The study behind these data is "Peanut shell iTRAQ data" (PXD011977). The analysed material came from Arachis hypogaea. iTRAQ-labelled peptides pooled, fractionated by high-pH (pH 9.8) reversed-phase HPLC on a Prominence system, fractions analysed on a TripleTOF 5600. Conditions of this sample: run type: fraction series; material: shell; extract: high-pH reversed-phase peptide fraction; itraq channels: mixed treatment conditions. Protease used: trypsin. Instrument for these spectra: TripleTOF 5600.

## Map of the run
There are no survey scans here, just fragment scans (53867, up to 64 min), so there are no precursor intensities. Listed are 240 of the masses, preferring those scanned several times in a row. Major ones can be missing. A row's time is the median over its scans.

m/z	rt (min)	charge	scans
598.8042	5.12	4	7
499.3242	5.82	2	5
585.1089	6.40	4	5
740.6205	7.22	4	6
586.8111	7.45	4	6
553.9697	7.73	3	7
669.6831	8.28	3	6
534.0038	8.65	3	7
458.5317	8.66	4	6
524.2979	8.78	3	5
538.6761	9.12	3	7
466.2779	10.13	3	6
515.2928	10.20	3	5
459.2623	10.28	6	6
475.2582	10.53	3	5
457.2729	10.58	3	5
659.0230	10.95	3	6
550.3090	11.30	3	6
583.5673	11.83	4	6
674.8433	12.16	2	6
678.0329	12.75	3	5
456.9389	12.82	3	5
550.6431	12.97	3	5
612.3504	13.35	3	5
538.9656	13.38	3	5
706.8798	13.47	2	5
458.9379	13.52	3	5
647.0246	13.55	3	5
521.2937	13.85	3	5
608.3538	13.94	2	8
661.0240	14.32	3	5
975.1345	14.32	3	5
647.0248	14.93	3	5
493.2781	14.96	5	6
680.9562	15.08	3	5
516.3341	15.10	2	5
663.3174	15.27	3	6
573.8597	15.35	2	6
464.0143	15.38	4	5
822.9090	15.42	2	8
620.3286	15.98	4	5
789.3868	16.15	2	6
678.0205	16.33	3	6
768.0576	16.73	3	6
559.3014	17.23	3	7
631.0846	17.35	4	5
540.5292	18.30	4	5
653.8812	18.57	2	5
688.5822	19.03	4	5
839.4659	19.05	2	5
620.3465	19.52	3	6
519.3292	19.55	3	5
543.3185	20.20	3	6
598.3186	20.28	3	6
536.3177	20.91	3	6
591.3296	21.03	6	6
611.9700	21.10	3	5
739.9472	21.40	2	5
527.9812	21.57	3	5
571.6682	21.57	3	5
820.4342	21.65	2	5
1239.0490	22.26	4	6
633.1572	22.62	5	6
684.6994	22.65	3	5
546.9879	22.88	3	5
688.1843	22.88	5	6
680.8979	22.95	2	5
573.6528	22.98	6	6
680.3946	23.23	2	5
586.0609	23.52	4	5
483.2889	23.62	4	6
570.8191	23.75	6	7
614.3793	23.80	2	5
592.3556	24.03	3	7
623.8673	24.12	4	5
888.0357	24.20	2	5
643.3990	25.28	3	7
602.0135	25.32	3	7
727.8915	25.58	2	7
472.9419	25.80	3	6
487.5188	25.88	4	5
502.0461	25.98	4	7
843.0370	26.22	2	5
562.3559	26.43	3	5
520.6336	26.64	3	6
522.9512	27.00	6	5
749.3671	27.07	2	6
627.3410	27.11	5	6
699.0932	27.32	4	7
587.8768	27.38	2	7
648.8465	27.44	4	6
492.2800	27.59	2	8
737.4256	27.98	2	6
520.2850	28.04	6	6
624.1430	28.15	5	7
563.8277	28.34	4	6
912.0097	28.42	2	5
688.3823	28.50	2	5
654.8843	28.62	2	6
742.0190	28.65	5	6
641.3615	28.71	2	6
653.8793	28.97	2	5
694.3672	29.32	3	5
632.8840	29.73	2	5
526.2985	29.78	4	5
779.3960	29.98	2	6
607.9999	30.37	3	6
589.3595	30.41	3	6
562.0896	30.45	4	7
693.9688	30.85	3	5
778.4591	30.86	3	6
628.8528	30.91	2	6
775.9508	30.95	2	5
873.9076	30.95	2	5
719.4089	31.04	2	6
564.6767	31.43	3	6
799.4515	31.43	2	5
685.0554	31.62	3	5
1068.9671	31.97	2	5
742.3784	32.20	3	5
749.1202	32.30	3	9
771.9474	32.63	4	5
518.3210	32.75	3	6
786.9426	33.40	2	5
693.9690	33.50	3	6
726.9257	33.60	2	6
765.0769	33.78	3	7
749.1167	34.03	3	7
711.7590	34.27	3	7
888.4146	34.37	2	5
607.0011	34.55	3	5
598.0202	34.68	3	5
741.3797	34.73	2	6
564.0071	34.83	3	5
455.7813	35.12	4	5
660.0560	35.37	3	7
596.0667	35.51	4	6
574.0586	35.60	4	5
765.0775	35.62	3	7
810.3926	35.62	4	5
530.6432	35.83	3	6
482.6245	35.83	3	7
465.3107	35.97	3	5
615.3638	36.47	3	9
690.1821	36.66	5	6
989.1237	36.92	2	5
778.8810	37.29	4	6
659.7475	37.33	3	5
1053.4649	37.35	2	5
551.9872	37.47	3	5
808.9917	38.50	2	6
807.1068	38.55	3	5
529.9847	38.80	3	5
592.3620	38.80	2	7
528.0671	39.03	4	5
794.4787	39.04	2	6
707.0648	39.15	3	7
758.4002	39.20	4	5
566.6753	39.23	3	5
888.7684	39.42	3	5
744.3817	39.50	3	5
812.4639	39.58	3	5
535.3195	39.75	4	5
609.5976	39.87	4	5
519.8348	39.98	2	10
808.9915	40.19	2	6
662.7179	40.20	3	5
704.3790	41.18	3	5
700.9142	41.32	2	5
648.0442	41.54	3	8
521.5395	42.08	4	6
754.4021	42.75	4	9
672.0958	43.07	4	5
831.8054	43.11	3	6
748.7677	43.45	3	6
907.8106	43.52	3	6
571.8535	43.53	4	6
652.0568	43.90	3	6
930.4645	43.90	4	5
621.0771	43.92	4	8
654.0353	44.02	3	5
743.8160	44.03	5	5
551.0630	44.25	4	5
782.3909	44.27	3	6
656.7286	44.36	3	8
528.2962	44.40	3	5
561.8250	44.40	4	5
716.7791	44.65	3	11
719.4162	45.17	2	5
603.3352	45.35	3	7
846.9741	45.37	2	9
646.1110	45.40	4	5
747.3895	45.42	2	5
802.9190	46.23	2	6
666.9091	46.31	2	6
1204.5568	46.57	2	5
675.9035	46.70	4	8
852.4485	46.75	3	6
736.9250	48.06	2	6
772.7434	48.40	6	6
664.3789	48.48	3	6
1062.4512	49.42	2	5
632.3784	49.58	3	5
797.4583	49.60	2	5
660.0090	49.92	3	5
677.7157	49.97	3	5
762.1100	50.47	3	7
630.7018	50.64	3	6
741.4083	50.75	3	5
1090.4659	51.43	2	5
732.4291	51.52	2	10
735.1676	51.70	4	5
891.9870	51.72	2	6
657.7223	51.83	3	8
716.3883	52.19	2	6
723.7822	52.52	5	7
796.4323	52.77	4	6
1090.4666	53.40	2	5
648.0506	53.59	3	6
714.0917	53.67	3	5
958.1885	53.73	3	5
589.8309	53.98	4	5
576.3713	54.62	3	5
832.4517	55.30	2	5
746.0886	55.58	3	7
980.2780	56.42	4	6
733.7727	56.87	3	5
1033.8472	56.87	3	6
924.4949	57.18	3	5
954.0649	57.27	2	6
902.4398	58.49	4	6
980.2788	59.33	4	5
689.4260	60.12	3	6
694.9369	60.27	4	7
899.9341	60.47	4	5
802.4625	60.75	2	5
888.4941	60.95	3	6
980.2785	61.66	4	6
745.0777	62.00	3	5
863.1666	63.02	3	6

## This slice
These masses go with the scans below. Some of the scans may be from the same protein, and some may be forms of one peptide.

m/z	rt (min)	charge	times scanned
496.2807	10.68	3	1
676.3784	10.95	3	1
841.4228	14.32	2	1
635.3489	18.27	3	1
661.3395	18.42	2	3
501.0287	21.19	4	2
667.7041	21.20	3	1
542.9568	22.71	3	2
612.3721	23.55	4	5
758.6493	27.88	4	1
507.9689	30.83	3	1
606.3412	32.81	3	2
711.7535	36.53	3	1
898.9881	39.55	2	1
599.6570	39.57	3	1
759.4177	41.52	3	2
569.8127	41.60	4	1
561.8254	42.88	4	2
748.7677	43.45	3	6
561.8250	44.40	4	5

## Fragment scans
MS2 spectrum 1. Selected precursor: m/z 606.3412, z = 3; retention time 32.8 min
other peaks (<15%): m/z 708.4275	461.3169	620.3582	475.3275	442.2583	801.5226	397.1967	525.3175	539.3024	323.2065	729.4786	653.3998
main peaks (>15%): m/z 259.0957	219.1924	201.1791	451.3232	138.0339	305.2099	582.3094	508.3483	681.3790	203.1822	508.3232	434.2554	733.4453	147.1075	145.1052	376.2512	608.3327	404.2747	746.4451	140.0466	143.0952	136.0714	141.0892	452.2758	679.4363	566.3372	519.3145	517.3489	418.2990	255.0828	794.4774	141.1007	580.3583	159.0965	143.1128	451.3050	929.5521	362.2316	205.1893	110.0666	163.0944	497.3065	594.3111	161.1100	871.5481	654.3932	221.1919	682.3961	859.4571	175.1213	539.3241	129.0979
Best candidate: unknown

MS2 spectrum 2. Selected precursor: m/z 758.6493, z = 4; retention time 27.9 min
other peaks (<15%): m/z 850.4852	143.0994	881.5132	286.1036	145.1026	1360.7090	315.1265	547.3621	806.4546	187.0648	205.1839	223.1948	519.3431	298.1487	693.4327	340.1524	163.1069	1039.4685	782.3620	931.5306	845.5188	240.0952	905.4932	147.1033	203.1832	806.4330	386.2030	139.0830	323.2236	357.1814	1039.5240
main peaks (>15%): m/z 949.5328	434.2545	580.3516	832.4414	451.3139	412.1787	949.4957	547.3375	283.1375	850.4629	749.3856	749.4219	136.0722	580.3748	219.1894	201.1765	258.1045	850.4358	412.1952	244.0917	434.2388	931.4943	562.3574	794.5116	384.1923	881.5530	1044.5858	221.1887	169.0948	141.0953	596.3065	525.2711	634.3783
Best candidate: [iTRAQ8plex]-EISDTVPANEIAGEQEYSTLEK[iTRAQ8plex] 99%
Protein: NADP-dependent oxidoreductase domain-containing protein (Ahy_B09g100165, A0A444XW20)
Ions assigned: [(136.0722, "imm(Y)"), (169.0948, "PA internal"), (240.0952, "EQ-H2O internal"), (244.0917, "NE internal"), (258.1045, "EQ internal"), (283.1375, "PAN internal"), (315.1265, "ANE internal"), (412.1787, "PANE internal"), (434.2545, "b1"), (451.3139, "y1"), (519.3431, "a2"), (547.3375, "b2"), (562.3574, "y2-H2O"), (580.3516, "y2"), (634.3783, "b3"), (693.4327, "y3"), (749.3856, "b4"), (832.4414, "b5-H2O"), (850.4358, "b5"), (881.5132, "y5"), (931.4943, "b6-H2O"), (949.5328, "b6"), (1044.5858, "y6"), (1360.7090, "b10")]

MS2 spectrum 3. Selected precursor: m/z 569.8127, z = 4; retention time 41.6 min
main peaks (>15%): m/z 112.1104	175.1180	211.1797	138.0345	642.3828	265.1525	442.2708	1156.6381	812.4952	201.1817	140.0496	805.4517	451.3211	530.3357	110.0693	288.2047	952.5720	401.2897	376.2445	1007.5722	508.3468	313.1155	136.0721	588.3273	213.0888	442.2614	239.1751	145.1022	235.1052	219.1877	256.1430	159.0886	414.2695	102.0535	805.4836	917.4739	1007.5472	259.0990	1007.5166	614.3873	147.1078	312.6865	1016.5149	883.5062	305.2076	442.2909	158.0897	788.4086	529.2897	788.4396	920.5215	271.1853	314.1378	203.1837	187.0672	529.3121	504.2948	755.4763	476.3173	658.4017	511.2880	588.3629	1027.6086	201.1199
Best candidate: [iTRAQ8plex]-HSLLGASGEISDFQEILR 99%
Protein: Proteasome subunit beta (Ahy_A06g027479, A0A445CNU0)
Ions assigned: [(110.0693, "imm(H)"), (158.0897, "y1-NH3"), (175.1180, "y1"), (265.1525, "b2++"), (288.2047, "y2"), (312.6865, "b3-H2O++"), (401.2897, "y3"), (414.2695, "a1"), (442.2708, "b1"), (511.2880, "b2-H2O"), (529.3121, "b2"), (530.3357, "y4"), (614.3873, "a3"), (642.3828, "b3"), (755.4763, "b4"), (788.4396, "y6-NH3"), (805.4517, "y6"), (812.4952, "b5"), (1007.5166, "y8"), (1156.6381, "b9")]

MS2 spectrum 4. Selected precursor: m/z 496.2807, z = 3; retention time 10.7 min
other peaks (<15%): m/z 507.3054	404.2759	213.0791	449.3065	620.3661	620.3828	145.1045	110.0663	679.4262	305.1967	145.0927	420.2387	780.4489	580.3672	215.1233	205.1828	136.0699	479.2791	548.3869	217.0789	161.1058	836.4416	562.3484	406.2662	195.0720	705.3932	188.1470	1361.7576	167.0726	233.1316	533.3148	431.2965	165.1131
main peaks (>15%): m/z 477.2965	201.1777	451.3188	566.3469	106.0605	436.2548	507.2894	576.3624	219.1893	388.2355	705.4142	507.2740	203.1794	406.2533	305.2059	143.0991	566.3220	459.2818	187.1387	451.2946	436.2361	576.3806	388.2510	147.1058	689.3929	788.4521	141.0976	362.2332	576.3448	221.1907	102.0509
Best candidate: [iTRAQ8plex]-MAISEAEK[iTRAQ8plex] 99%
Protein: Band 7 domain-containing protein (Ahy_B03g062491, A0A444ZUB0)
Ions assigned: [(436.2548, "b1"), (451.3188, "y1"), (507.2894, "b2"), (562.3484, "y2-H2O"), (580.3672, "y2"), (620.3661, "b3"), (689.3929, "b4-H2O"), (780.4489, "y4"), (836.4416, "b5")]

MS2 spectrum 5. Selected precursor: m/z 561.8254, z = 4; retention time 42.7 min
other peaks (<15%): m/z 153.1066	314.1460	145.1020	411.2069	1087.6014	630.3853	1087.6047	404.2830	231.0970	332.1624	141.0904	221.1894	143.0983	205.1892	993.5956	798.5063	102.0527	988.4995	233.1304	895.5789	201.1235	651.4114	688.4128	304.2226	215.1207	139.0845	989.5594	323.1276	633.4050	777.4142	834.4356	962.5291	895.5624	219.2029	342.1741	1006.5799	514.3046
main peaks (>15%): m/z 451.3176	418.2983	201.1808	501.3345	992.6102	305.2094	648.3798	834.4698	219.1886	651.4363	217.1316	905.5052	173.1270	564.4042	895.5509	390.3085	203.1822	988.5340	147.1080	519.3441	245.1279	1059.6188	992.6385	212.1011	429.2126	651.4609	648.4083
Best candidate: [iTRAQ8plex]-ITEEGATVFPPFSLK[iTRAQ8plex] 99%
Protein: Proteasome subunit beta (Ahy_A06g027479, A0A445CNU0)
Ions assigned: [(173.1270, "TV-CO internal"), (201.1235, "TV internal"), (217.1316, "FP-CO internal"), (231.0970, "TE internal"), (245.1279, "FP internal"), (332.1624, "PFS internal"), (390.3085, "a1"), (418.2983, "b1"), (429.2126, "PPFS internal"), (451.3176, "y1"), (501.3345, "b2-H2O"), (519.3441, "b2"), (564.4042, "y2"), (630.3853, "b3-H2O"), (648.3798, "b3"), (651.4363, "y3"), (777.4142, "b4"), (798.5063, "y4"), (834.4356, "b5"), (895.5509, "y5"), (905.5052, "b6"), (988.5340, "b7-H2O"), (992.6102, "y6"), (1087.6014, "b8-H2O")]

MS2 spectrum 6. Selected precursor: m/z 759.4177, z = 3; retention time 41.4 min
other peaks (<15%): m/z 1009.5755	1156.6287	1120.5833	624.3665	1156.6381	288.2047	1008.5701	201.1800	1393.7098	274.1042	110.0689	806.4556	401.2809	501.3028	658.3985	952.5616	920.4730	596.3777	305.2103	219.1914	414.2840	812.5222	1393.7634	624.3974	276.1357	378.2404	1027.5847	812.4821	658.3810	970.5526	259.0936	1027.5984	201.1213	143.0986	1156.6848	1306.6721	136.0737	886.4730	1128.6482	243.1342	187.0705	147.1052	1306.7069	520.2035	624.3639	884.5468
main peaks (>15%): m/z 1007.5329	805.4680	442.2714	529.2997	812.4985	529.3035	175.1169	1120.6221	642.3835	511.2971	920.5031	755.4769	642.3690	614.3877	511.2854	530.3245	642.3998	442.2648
Same neutral mass as scan 3, at another charge and at about the same time. Shared peaks include that scan's b5, b9, y1, y2, y3, y4, y6 and y8.
Best candidate: [iTRAQ8plex]-HSLLGASGEISDFQEILR 99%
Protein: Proteasome subunit beta (Ahy_A06g027479, A0A445CNU0)
Ions assigned: [(110.0689, "imm(H)"), (175.1169, "y1"), (187.0705, "GE internal"), (201.1213, "SL internal"), (243.1342, "EI internal"), (274.1042, "SGE internal"), (276.1357, "FQ internal"), (288.2047, "y2"), (305.2103, "whole tag"), (378.2404, "b4++"), (401.2809, "y3"), (414.2840, "a1"), (442.2714, "b1"), (501.3028, "a2"), (511.2971, "b2-H2O"), (520.2035, "DFQE internal"), (529.3035, "b2"), (530.3245, "y4"), (614.3877, "a3"), (624.3665, "b3-H2O"), (642.3835, "b3"), (658.3810, "y5"), (755.4769, "b4"), (805.4680, "y6"), (812.4985, "b5"), (920.4730, "y7"), (952.5616, "b7-H2O"), (970.5526, "b7"), (1007.5329, "y8"), (1009.5755, "b8-H2O"), (1027.5847, "b8"), (1120.5833, "y9"), (1156.6287, "b9"), (1306.6721, "y11"), (1393.7098, "y12")]

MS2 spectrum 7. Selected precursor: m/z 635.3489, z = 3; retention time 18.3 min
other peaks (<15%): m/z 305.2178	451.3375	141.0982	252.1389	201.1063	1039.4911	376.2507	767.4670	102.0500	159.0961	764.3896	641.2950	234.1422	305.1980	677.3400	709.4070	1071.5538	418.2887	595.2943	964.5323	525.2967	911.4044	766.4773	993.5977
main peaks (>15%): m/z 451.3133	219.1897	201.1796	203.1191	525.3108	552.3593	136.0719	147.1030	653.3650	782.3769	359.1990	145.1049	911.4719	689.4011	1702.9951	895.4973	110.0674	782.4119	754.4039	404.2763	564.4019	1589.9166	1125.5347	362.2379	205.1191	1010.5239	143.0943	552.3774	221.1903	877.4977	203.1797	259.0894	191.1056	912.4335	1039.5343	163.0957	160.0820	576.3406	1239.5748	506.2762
Best candidate: [iTRAQ8plex]-GYQEEVDNLTK[iTRAQ8plex] 99%
Protein: Protein CASP (Ahy_B05g074966, A0A444Z087)
Ions assigned: [(362.2379, "b1"), (451.3133, "y1"), (525.2967, "b2"), (552.3593, "y2"), (653.3650, "b3"), (754.4039, "a4"), (764.3896, "b4-H2O"), (782.4119, "b4"), (877.4977, "y5-NH3"), (993.5977, "y6"), (1010.5239, "b6"), (1125.5347, "b7"), (1239.5748, "b8")]

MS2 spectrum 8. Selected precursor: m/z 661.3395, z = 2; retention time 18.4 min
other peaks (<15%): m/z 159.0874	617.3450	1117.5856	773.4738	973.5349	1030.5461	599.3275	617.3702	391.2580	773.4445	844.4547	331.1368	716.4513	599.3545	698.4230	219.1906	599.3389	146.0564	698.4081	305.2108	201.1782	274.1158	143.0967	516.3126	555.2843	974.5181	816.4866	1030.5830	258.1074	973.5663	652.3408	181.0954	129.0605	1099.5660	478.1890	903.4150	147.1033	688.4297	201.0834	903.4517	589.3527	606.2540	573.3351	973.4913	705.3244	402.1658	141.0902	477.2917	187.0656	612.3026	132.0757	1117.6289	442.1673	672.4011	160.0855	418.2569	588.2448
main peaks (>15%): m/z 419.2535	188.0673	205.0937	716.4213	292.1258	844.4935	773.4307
Best candidate: [iTRAQ8plex]-NPTVGAEGSW 99%
Protein: Proteasome subunit beta (Ahy_A06g027479, A0A445CNU0)
Ions assigned: [(205.0937, "y1"), (258.1074, "GAE internal"), (274.1158, "y2-H2O"), (292.1258, "y2"), (305.2108, "whole tag"), (331.1368, "y3-H2O"), (391.2580, "a1"), (419.2535, "b1"), (478.1890, "y4"), (516.3126, "b2"), (588.2448, "y6-H2O"), (589.3527, "a3"), (599.3389, "b3-H2O"), (606.2540, "y6"), (617.3450, "b3"), (652.3408, "precursor-H2O++"), (688.4297, "a4"), (698.4081, "b4-H2O"), (705.3244, "y7"), (716.4213, "b4"), (773.4445, "b5"), (816.4866, "a6"), (844.4935, "b6"), (903.4150, "y9"), (973.5349, "b7"), (1030.5461, "b8"), (1099.5660, "b9-H2O"), (1117.5856, "b9")]

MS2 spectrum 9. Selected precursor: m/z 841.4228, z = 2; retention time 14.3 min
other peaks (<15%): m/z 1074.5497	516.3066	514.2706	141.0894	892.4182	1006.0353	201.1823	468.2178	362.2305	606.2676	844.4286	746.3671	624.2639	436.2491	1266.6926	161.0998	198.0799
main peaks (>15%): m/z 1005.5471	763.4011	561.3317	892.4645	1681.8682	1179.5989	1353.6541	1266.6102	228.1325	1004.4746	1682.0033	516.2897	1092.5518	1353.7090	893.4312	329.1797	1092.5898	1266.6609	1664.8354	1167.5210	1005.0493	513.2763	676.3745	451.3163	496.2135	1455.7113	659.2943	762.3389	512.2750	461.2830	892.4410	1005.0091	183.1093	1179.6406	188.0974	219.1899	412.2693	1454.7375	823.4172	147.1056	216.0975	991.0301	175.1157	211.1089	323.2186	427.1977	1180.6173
Best candidate: LNTSSSSLESDSSLVR 99%
Protein: GS catalytic domain-containing protein (Ahy_A02g005534, A0A445E722)
Ions assigned: [(175.1157, "y1"), (211.1089, "b2-NH3"), (228.1325, "b2"), (329.1797, "b3"), (561.3317, "y5"), (659.2943, "b7-H2O"), (676.3745, "y6"), (746.3671, "y7-NH3"), (763.4011, "y7"), (892.4410, "y8"), (1074.5497, "y10-H2O"), (1092.5518, "y10"), (1179.5989, "y11"), (1266.6102, "y12"), (1353.6541, "y13")]

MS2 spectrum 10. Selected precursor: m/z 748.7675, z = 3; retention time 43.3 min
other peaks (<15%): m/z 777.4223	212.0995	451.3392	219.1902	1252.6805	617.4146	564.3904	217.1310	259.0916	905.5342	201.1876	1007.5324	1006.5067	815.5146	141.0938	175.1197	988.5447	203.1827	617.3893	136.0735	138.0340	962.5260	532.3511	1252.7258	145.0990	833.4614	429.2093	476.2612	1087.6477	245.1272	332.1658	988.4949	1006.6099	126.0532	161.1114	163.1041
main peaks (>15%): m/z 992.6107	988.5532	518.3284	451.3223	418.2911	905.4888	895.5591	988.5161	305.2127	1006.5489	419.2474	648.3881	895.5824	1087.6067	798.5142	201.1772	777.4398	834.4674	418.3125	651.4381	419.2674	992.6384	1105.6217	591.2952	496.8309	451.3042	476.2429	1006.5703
The same neutral mass as scan 5, in a different charge state. Recurring here: that scan's b3, b4, b6, y1, y3, y4, y5 and y6.
Best candidate: [iTRAQ8plex]-ITEEGATVFPPFSLK[iTRAQ8plex] 99%
Protein: Proteasome subunit beta (Ahy_A06g027479, A0A445CNU0)
Ions assigned: [(305.2127, "whole tag"), (418.2911, "b1"), (451.3223, "y1"), (648.3881, "b3"), (651.4381, "y3"), (777.4223, "b4"), (798.5142, "y4"), (834.4674, "b5"), (895.5591, "y5"), (905.4888, "b6"), (988.5161, "b7-H2O"), (992.6107, "y6"), (1006.5489, "b7"), (1087.6067, "b8-H2O"), (1105.6217, "b8"), (1252.6805, "b9")]

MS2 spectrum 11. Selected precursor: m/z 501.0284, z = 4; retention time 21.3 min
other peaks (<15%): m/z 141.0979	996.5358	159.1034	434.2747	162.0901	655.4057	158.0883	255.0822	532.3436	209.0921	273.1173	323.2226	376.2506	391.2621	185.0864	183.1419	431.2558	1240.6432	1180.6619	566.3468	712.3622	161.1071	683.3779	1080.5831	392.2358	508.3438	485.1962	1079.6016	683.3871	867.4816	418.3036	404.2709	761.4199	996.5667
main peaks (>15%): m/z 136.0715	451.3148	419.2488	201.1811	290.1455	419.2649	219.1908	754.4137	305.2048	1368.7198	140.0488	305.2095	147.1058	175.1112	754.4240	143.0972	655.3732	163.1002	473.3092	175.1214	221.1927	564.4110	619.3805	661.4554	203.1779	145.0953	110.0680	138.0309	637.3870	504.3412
Best candidate: [iTRAQ8plex]-NITGALMQRPIPDDR 99%
Protein: Dynein light chain (Ahy_B04g070266, A0A444ZG15)
Ions assigned: [(175.1214, "y1"), (273.1173, "y2-NH3"), (290.1455, "y2"), (391.2621, "a1"), (419.2488, "b1"), (485.1962, "y4-NH3"), (504.3412, "a2"), (532.3436, "b2"), (712.3622, "y6"), (996.5358, "y8"), (1240.6432, "y10"), (1368.7198, "y12")]

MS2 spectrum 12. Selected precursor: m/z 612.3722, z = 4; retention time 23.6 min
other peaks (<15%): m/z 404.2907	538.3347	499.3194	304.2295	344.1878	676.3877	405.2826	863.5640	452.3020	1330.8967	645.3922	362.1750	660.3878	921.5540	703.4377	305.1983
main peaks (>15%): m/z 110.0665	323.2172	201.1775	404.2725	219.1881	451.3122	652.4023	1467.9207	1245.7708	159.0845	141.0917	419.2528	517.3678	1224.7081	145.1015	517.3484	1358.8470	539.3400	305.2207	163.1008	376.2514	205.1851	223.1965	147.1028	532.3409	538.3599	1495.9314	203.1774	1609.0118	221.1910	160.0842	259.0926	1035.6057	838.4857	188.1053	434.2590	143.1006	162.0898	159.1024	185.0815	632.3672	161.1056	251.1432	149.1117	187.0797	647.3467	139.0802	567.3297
Best candidate: not identified

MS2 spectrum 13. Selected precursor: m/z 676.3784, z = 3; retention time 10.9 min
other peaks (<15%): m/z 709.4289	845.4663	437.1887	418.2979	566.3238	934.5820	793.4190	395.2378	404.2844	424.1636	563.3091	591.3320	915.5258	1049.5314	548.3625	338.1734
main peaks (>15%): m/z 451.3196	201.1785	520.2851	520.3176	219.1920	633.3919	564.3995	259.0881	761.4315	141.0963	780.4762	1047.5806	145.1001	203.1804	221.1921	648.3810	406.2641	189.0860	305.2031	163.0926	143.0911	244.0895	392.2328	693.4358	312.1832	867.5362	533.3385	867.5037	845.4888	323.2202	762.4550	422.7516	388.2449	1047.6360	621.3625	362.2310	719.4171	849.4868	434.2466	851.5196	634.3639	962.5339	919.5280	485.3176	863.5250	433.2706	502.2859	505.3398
Best candidate: [iTRAQ8plex]-SQLQTANEASEIK[iTRAQ8plex] 98%
Protein: Protein CASP (Ahy_B05g074966, A0A444Z087)
Ions assigned: [(451.3196, "y1"), (502.2859, "b2-H2O"), (564.3995, "y2"), (633.3919, "b3"), (693.4358, "y3"), (761.4315, "b4"), (762.4550, "y4-H2O"), (780.4762, "y4"), (845.4663, "b5-NH3"), (851.5196, "y5"), (915.5258, "b6-H2O"), (962.5339, "y6-H2O"), (1047.5806, "b7")]

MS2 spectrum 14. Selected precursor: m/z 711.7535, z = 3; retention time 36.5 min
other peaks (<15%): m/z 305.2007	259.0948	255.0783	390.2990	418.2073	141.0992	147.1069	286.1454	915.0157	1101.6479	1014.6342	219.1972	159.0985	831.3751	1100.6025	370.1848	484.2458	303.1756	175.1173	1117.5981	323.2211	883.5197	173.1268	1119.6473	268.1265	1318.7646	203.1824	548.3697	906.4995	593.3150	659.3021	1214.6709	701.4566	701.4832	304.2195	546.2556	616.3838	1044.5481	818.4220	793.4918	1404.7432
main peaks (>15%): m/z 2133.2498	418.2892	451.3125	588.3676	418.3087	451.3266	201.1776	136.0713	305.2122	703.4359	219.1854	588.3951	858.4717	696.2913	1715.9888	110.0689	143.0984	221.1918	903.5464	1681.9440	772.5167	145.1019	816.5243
Best candidate: [iTRAQ8plex]-LPTSLSESLEALHK[iTRAQ8plex] 99%
Protein: GS catalytic domain-containing protein (Ahy_A02g005534, A0A445E722)
Ions assigned: [(110.0689, "imm(H)"), (305.2122, "whole tag"), (390.2990, "a1"), (418.2892, "b1"), (451.3125, "y1"), (588.3676, "y2"), (588.3951, "a3"), (616.3838, "b3"), (701.4566, "y3"), (703.4359, "b4"), (816.5243, "b5"), (858.4717, "y13++"), (883.5197, "y5-H2O"), (903.5464, "b6"), (1014.6342, "y6"), (1101.6479, "y7"), (1214.6709, "b9-H2O")]

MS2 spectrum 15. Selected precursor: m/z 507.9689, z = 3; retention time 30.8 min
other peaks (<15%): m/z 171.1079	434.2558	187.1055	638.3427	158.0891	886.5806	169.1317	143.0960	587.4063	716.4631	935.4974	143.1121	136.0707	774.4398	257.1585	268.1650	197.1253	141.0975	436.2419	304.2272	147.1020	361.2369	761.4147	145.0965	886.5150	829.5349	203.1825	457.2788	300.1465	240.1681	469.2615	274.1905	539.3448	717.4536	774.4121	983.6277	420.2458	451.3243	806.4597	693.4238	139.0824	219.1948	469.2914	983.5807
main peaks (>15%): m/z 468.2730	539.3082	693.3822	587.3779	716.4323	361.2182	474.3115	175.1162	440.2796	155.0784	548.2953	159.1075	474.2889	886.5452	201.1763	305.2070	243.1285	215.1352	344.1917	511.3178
Best candidate: [iTRAQ8plex]-YAPGIEIISVR 99%
Protein: Band 7 domain-containing protein (Ahy_B03g062491, A0A444ZUB0)
Ions assigned: [(158.0891, "y1-NH3"), (175.1162, "y1"), (187.1055, "SV internal"), (257.1585, "y2-NH3"), (268.1650, "PGI internal"), (274.1905, "y2"), (344.1917, "y3-NH3"), (361.2182, "y3"), (440.2796, "a1"), (457.2788, "y4-NH3"), (468.2730, "b1"), (474.3115, "y4"), (511.3178, "a2"), (539.3082, "b2"), (587.3779, "y5"), (693.3822, "b4"), (716.4323, "y6"), (806.4597, "b5"), (886.5452, "y8"), (935.4974, "b6"), (983.5807, "y9")]

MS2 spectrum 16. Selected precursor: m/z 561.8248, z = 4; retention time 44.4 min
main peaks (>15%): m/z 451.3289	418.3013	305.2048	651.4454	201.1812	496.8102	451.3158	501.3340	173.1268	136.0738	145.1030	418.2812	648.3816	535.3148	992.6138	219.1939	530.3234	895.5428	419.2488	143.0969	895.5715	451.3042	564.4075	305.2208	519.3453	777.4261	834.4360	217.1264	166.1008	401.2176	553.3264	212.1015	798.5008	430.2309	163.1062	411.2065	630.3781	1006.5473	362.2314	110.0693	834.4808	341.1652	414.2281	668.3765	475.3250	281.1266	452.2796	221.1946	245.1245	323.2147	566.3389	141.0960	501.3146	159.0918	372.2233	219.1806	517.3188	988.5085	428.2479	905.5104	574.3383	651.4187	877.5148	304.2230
Same precursor as scan 5, but 2 min later. Shared peaks include scan 5's b4, b5, y1, y2, y3, y4, y5 and y6.
Best candidate: [iTRAQ8plex]-ITEEGATVFPPFSLK[iTRAQ8plex] 99%
Protein: Proteasome subunit beta (Ahy_A06g027479, A0A445CNU0)
Ions assigned: [(418.3013, "b1"), (451.3158, "y1"), (496.8102, "y6++"), (501.3340, "b2-H2O"), (519.3453, "b2"), (564.4075, "y2"), (630.3781, "b3-H2O"), (648.3816, "b3"), (651.4454, "y3"), (777.4261, "b4"), (798.5008, "y4"), (834.4360, "b5"), (895.5428, "y5"), (988.5085, "b7-H2O"), (992.6138, "y6"), (1006.5473, "b7")]

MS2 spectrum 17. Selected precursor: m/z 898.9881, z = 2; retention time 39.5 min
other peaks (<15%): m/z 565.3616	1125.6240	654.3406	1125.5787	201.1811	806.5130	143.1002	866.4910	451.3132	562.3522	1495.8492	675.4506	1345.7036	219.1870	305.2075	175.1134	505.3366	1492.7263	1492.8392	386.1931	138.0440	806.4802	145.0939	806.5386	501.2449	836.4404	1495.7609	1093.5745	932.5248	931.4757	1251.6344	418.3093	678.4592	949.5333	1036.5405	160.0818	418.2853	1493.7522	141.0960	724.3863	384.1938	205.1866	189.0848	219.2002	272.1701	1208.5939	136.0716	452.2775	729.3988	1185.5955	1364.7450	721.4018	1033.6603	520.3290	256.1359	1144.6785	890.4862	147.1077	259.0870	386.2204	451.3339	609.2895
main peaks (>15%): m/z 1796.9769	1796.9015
Best candidate: [iTRAQ8plex]-FSDVLAFSGPAPER 60%
Protein: NADP-dependent oxidoreductase domain-containing protein (Ahy_B09g100165, A0A444XW20), if the peptide is right
Ions assigned: [(384.1938, "y3-NH3"), (452.2775, "b1"), (609.2895, "y6-NH3"), (654.3406, "b3"), (866.4910, "b5"), (931.4757, "y9"), (1125.6240, "y11-H2O")]

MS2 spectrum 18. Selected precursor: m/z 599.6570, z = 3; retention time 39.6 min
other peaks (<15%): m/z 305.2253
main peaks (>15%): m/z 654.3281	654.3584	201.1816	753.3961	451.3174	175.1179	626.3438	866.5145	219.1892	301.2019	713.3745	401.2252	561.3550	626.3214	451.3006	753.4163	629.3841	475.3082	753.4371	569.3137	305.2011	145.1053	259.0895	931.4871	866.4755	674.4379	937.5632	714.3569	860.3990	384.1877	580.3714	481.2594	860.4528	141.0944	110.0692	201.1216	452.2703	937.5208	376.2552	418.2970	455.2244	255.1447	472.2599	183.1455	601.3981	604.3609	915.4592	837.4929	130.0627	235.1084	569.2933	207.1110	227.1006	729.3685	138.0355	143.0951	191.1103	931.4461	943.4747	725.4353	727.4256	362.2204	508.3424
Best candidate: [iTRAQ8plex]-FSDVLAFSGPAPER 99%
Protein: NADP-dependent oxidoreductase domain-containing protein (Ahy_B09g100165, A0A444XW20)
Ions assigned: [(175.1179, "y1"), (384.1877, "y3-NH3"), (452.2703, "b1"), (455.2244, "y4-NH3"), (472.2599, "y4"), (569.3137, "y5"), (626.3214, "y6"), (626.3438, "a3"), (654.3281, "b3"), (753.4163, "b4"), (866.4755, "b5"), (931.4461, "y9"), (937.5208, "b6")]

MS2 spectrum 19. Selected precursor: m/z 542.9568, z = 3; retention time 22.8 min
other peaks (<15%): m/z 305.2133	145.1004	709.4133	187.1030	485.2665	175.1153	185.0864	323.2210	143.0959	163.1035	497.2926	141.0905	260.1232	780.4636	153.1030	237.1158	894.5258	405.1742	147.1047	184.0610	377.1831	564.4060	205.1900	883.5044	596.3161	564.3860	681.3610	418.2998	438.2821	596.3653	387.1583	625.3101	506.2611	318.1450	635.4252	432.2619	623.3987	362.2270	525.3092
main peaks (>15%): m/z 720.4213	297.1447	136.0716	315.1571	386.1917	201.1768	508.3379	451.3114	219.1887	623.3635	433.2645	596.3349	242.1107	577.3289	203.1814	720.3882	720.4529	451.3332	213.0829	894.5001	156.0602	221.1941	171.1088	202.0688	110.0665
Best candidate: unassigned

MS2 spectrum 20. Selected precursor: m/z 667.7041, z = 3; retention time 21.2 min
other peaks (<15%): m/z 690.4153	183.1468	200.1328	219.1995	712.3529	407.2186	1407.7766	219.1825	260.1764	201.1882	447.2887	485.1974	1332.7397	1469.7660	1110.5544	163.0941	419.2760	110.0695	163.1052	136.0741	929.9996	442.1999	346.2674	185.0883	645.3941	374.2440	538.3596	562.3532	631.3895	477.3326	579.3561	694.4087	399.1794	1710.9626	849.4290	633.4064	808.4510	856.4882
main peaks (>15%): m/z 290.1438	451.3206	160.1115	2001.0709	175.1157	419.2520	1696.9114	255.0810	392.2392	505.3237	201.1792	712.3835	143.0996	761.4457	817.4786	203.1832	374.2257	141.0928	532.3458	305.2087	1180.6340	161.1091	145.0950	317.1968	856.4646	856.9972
Same neutral mass as scan 11, in a different charge state and at about the same time. The peaks in common include scan 11's b1, b2, y1, y2 and y6.
Best candidate: [iTRAQ8plex]-NITGALMQRPIPDDR 99%
Protein: Dynein light chain (Ahy_B04g070266, A0A444ZG15)
Ions assigned: [(175.1157, "y1"), (290.1438, "y2"), (419.2520, "b1"), (485.1974, "y4-NH3"), (532.3458, "b2"), (690.4153, "b4"), (712.3529, "y6"), (761.4457, "b5"), (856.4882, "b13++"), (856.9972, "b13++ isotope"), (1110.5544, "y9-NH3"), (1469.7660, "y13")]

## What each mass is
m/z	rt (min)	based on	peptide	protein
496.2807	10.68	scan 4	[iTRAQ8plex]-MAISEAEK[iTRAQ8plex]	Band 7 domain-containing protein (A0A444ZUB0)
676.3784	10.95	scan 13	[iTRAQ8plex]-SQLQTANEASEIK[iTRAQ8plex]	Protein CASP (A0A444Z087)
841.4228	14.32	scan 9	LNTSSSSLESDSSLVR	GS catalytic domain-containing protein (A0A445E722)
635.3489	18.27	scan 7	[iTRAQ8plex]-GYQEEVDNLTK[iTRAQ8plex]	Protein CASP (A0A444Z087)
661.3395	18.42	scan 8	[iTRAQ8plex]-NPTVGAEGSW	Proteasome subunit beta (A0A445CNU0)
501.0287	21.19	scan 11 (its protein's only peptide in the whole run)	[iTRAQ8plex]-NITGALMQRPIPDDR	Dynein light chain (A0A444ZG15) (rests on one peptide)
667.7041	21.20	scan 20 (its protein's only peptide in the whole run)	[iTRAQ8plex]-NITGALMQRPIPDDR	Dynein light chain (A0A444ZG15) (rests on one peptide)
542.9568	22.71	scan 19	not assigned	-
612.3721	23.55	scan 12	not assigned	-
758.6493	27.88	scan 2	[iTRAQ8plex]-EISDTVPANEIAGEQEYSTLEK[iTRAQ8plex]	NADP-dependent oxidoreductase domain-containing protein (A0A444XW20)
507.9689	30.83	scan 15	[iTRAQ8plex]-YAPGIEIISVR	Band 7 domain-containing protein (A0A444ZUB0)
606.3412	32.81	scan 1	not assigned	-
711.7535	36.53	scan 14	[iTRAQ8plex]-LPTSLSESLEALHK[iTRAQ8plex]	GS catalytic domain-containing protein (A0A445E722)
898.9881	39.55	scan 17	[iTRAQ8plex]-FSDVLAFSGPAPER (uncertain)	NADP-dependent oxidoreductase domain-containing protein (A0A444XW20), if the peptide is right
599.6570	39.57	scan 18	[iTRAQ8plex]-FSDVLAFSGPAPER	NADP-dependent oxidoreductase domain-containing protein (A0A444XW20)
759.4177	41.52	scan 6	[iTRAQ8plex]-HSLLGASGEISDFQEILR	Proteasome subunit beta (A0A445CNU0)
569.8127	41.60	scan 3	[iTRAQ8plex]-HSLLGASGEISDFQEILR	Proteasome subunit beta (A0A445CNU0)
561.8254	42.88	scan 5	[iTRAQ8plex]-ITEEGATVFPPFSLK[iTRAQ8plex]	Proteasome subunit beta (A0A445CNU0)
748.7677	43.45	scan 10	[iTRAQ8plex]-ITEEGATVFPPFSLK[iTRAQ8plex]	Proteasome subunit beta (A0A445CNU0)
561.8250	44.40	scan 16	[iTRAQ8plex]-ITEEGATVFPPFSLK[iTRAQ8plex]	Proteasome subunit beta (A0A445CNU0)

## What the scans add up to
- Scans 2 and 18: 2 peptides of NADP-dependent oxidoreductase domain-containing protein (Ahy_B09g100165, A0A444XW20). These scans cover residues 311-332 and 412-425 of its 521 residues. Scan 17 may belong here too.
- Scans 3, 5, 6, 8, 10 and 16: 3 peptides of Proteasome subunit beta (Ahy_A06g027479, A0A445CNU0). These scans cover residues 58-75, 200-214 and 224-233 of its 233 residues.
- Scans 4 and 15: 2 peptides of Band 7 domain-containing protein (Ahy_B03g062491, A0A444ZUB0). These scans cover residues 193-203 and 247-254 of its 364 residues.
- Scans 7 and 13: 2 peptides of Protein CASP (Ahy_B05g074966, A0A444Z087). These scans cover residues 85-95 and 278-290 of its 685 residues.
- Scans 9 and 14: 2 peptides of GS catalytic domain-containing protein (Ahy_A02g005534, A0A445E722). These scans cover residues 386-401 and 774-787 of its 828 residues.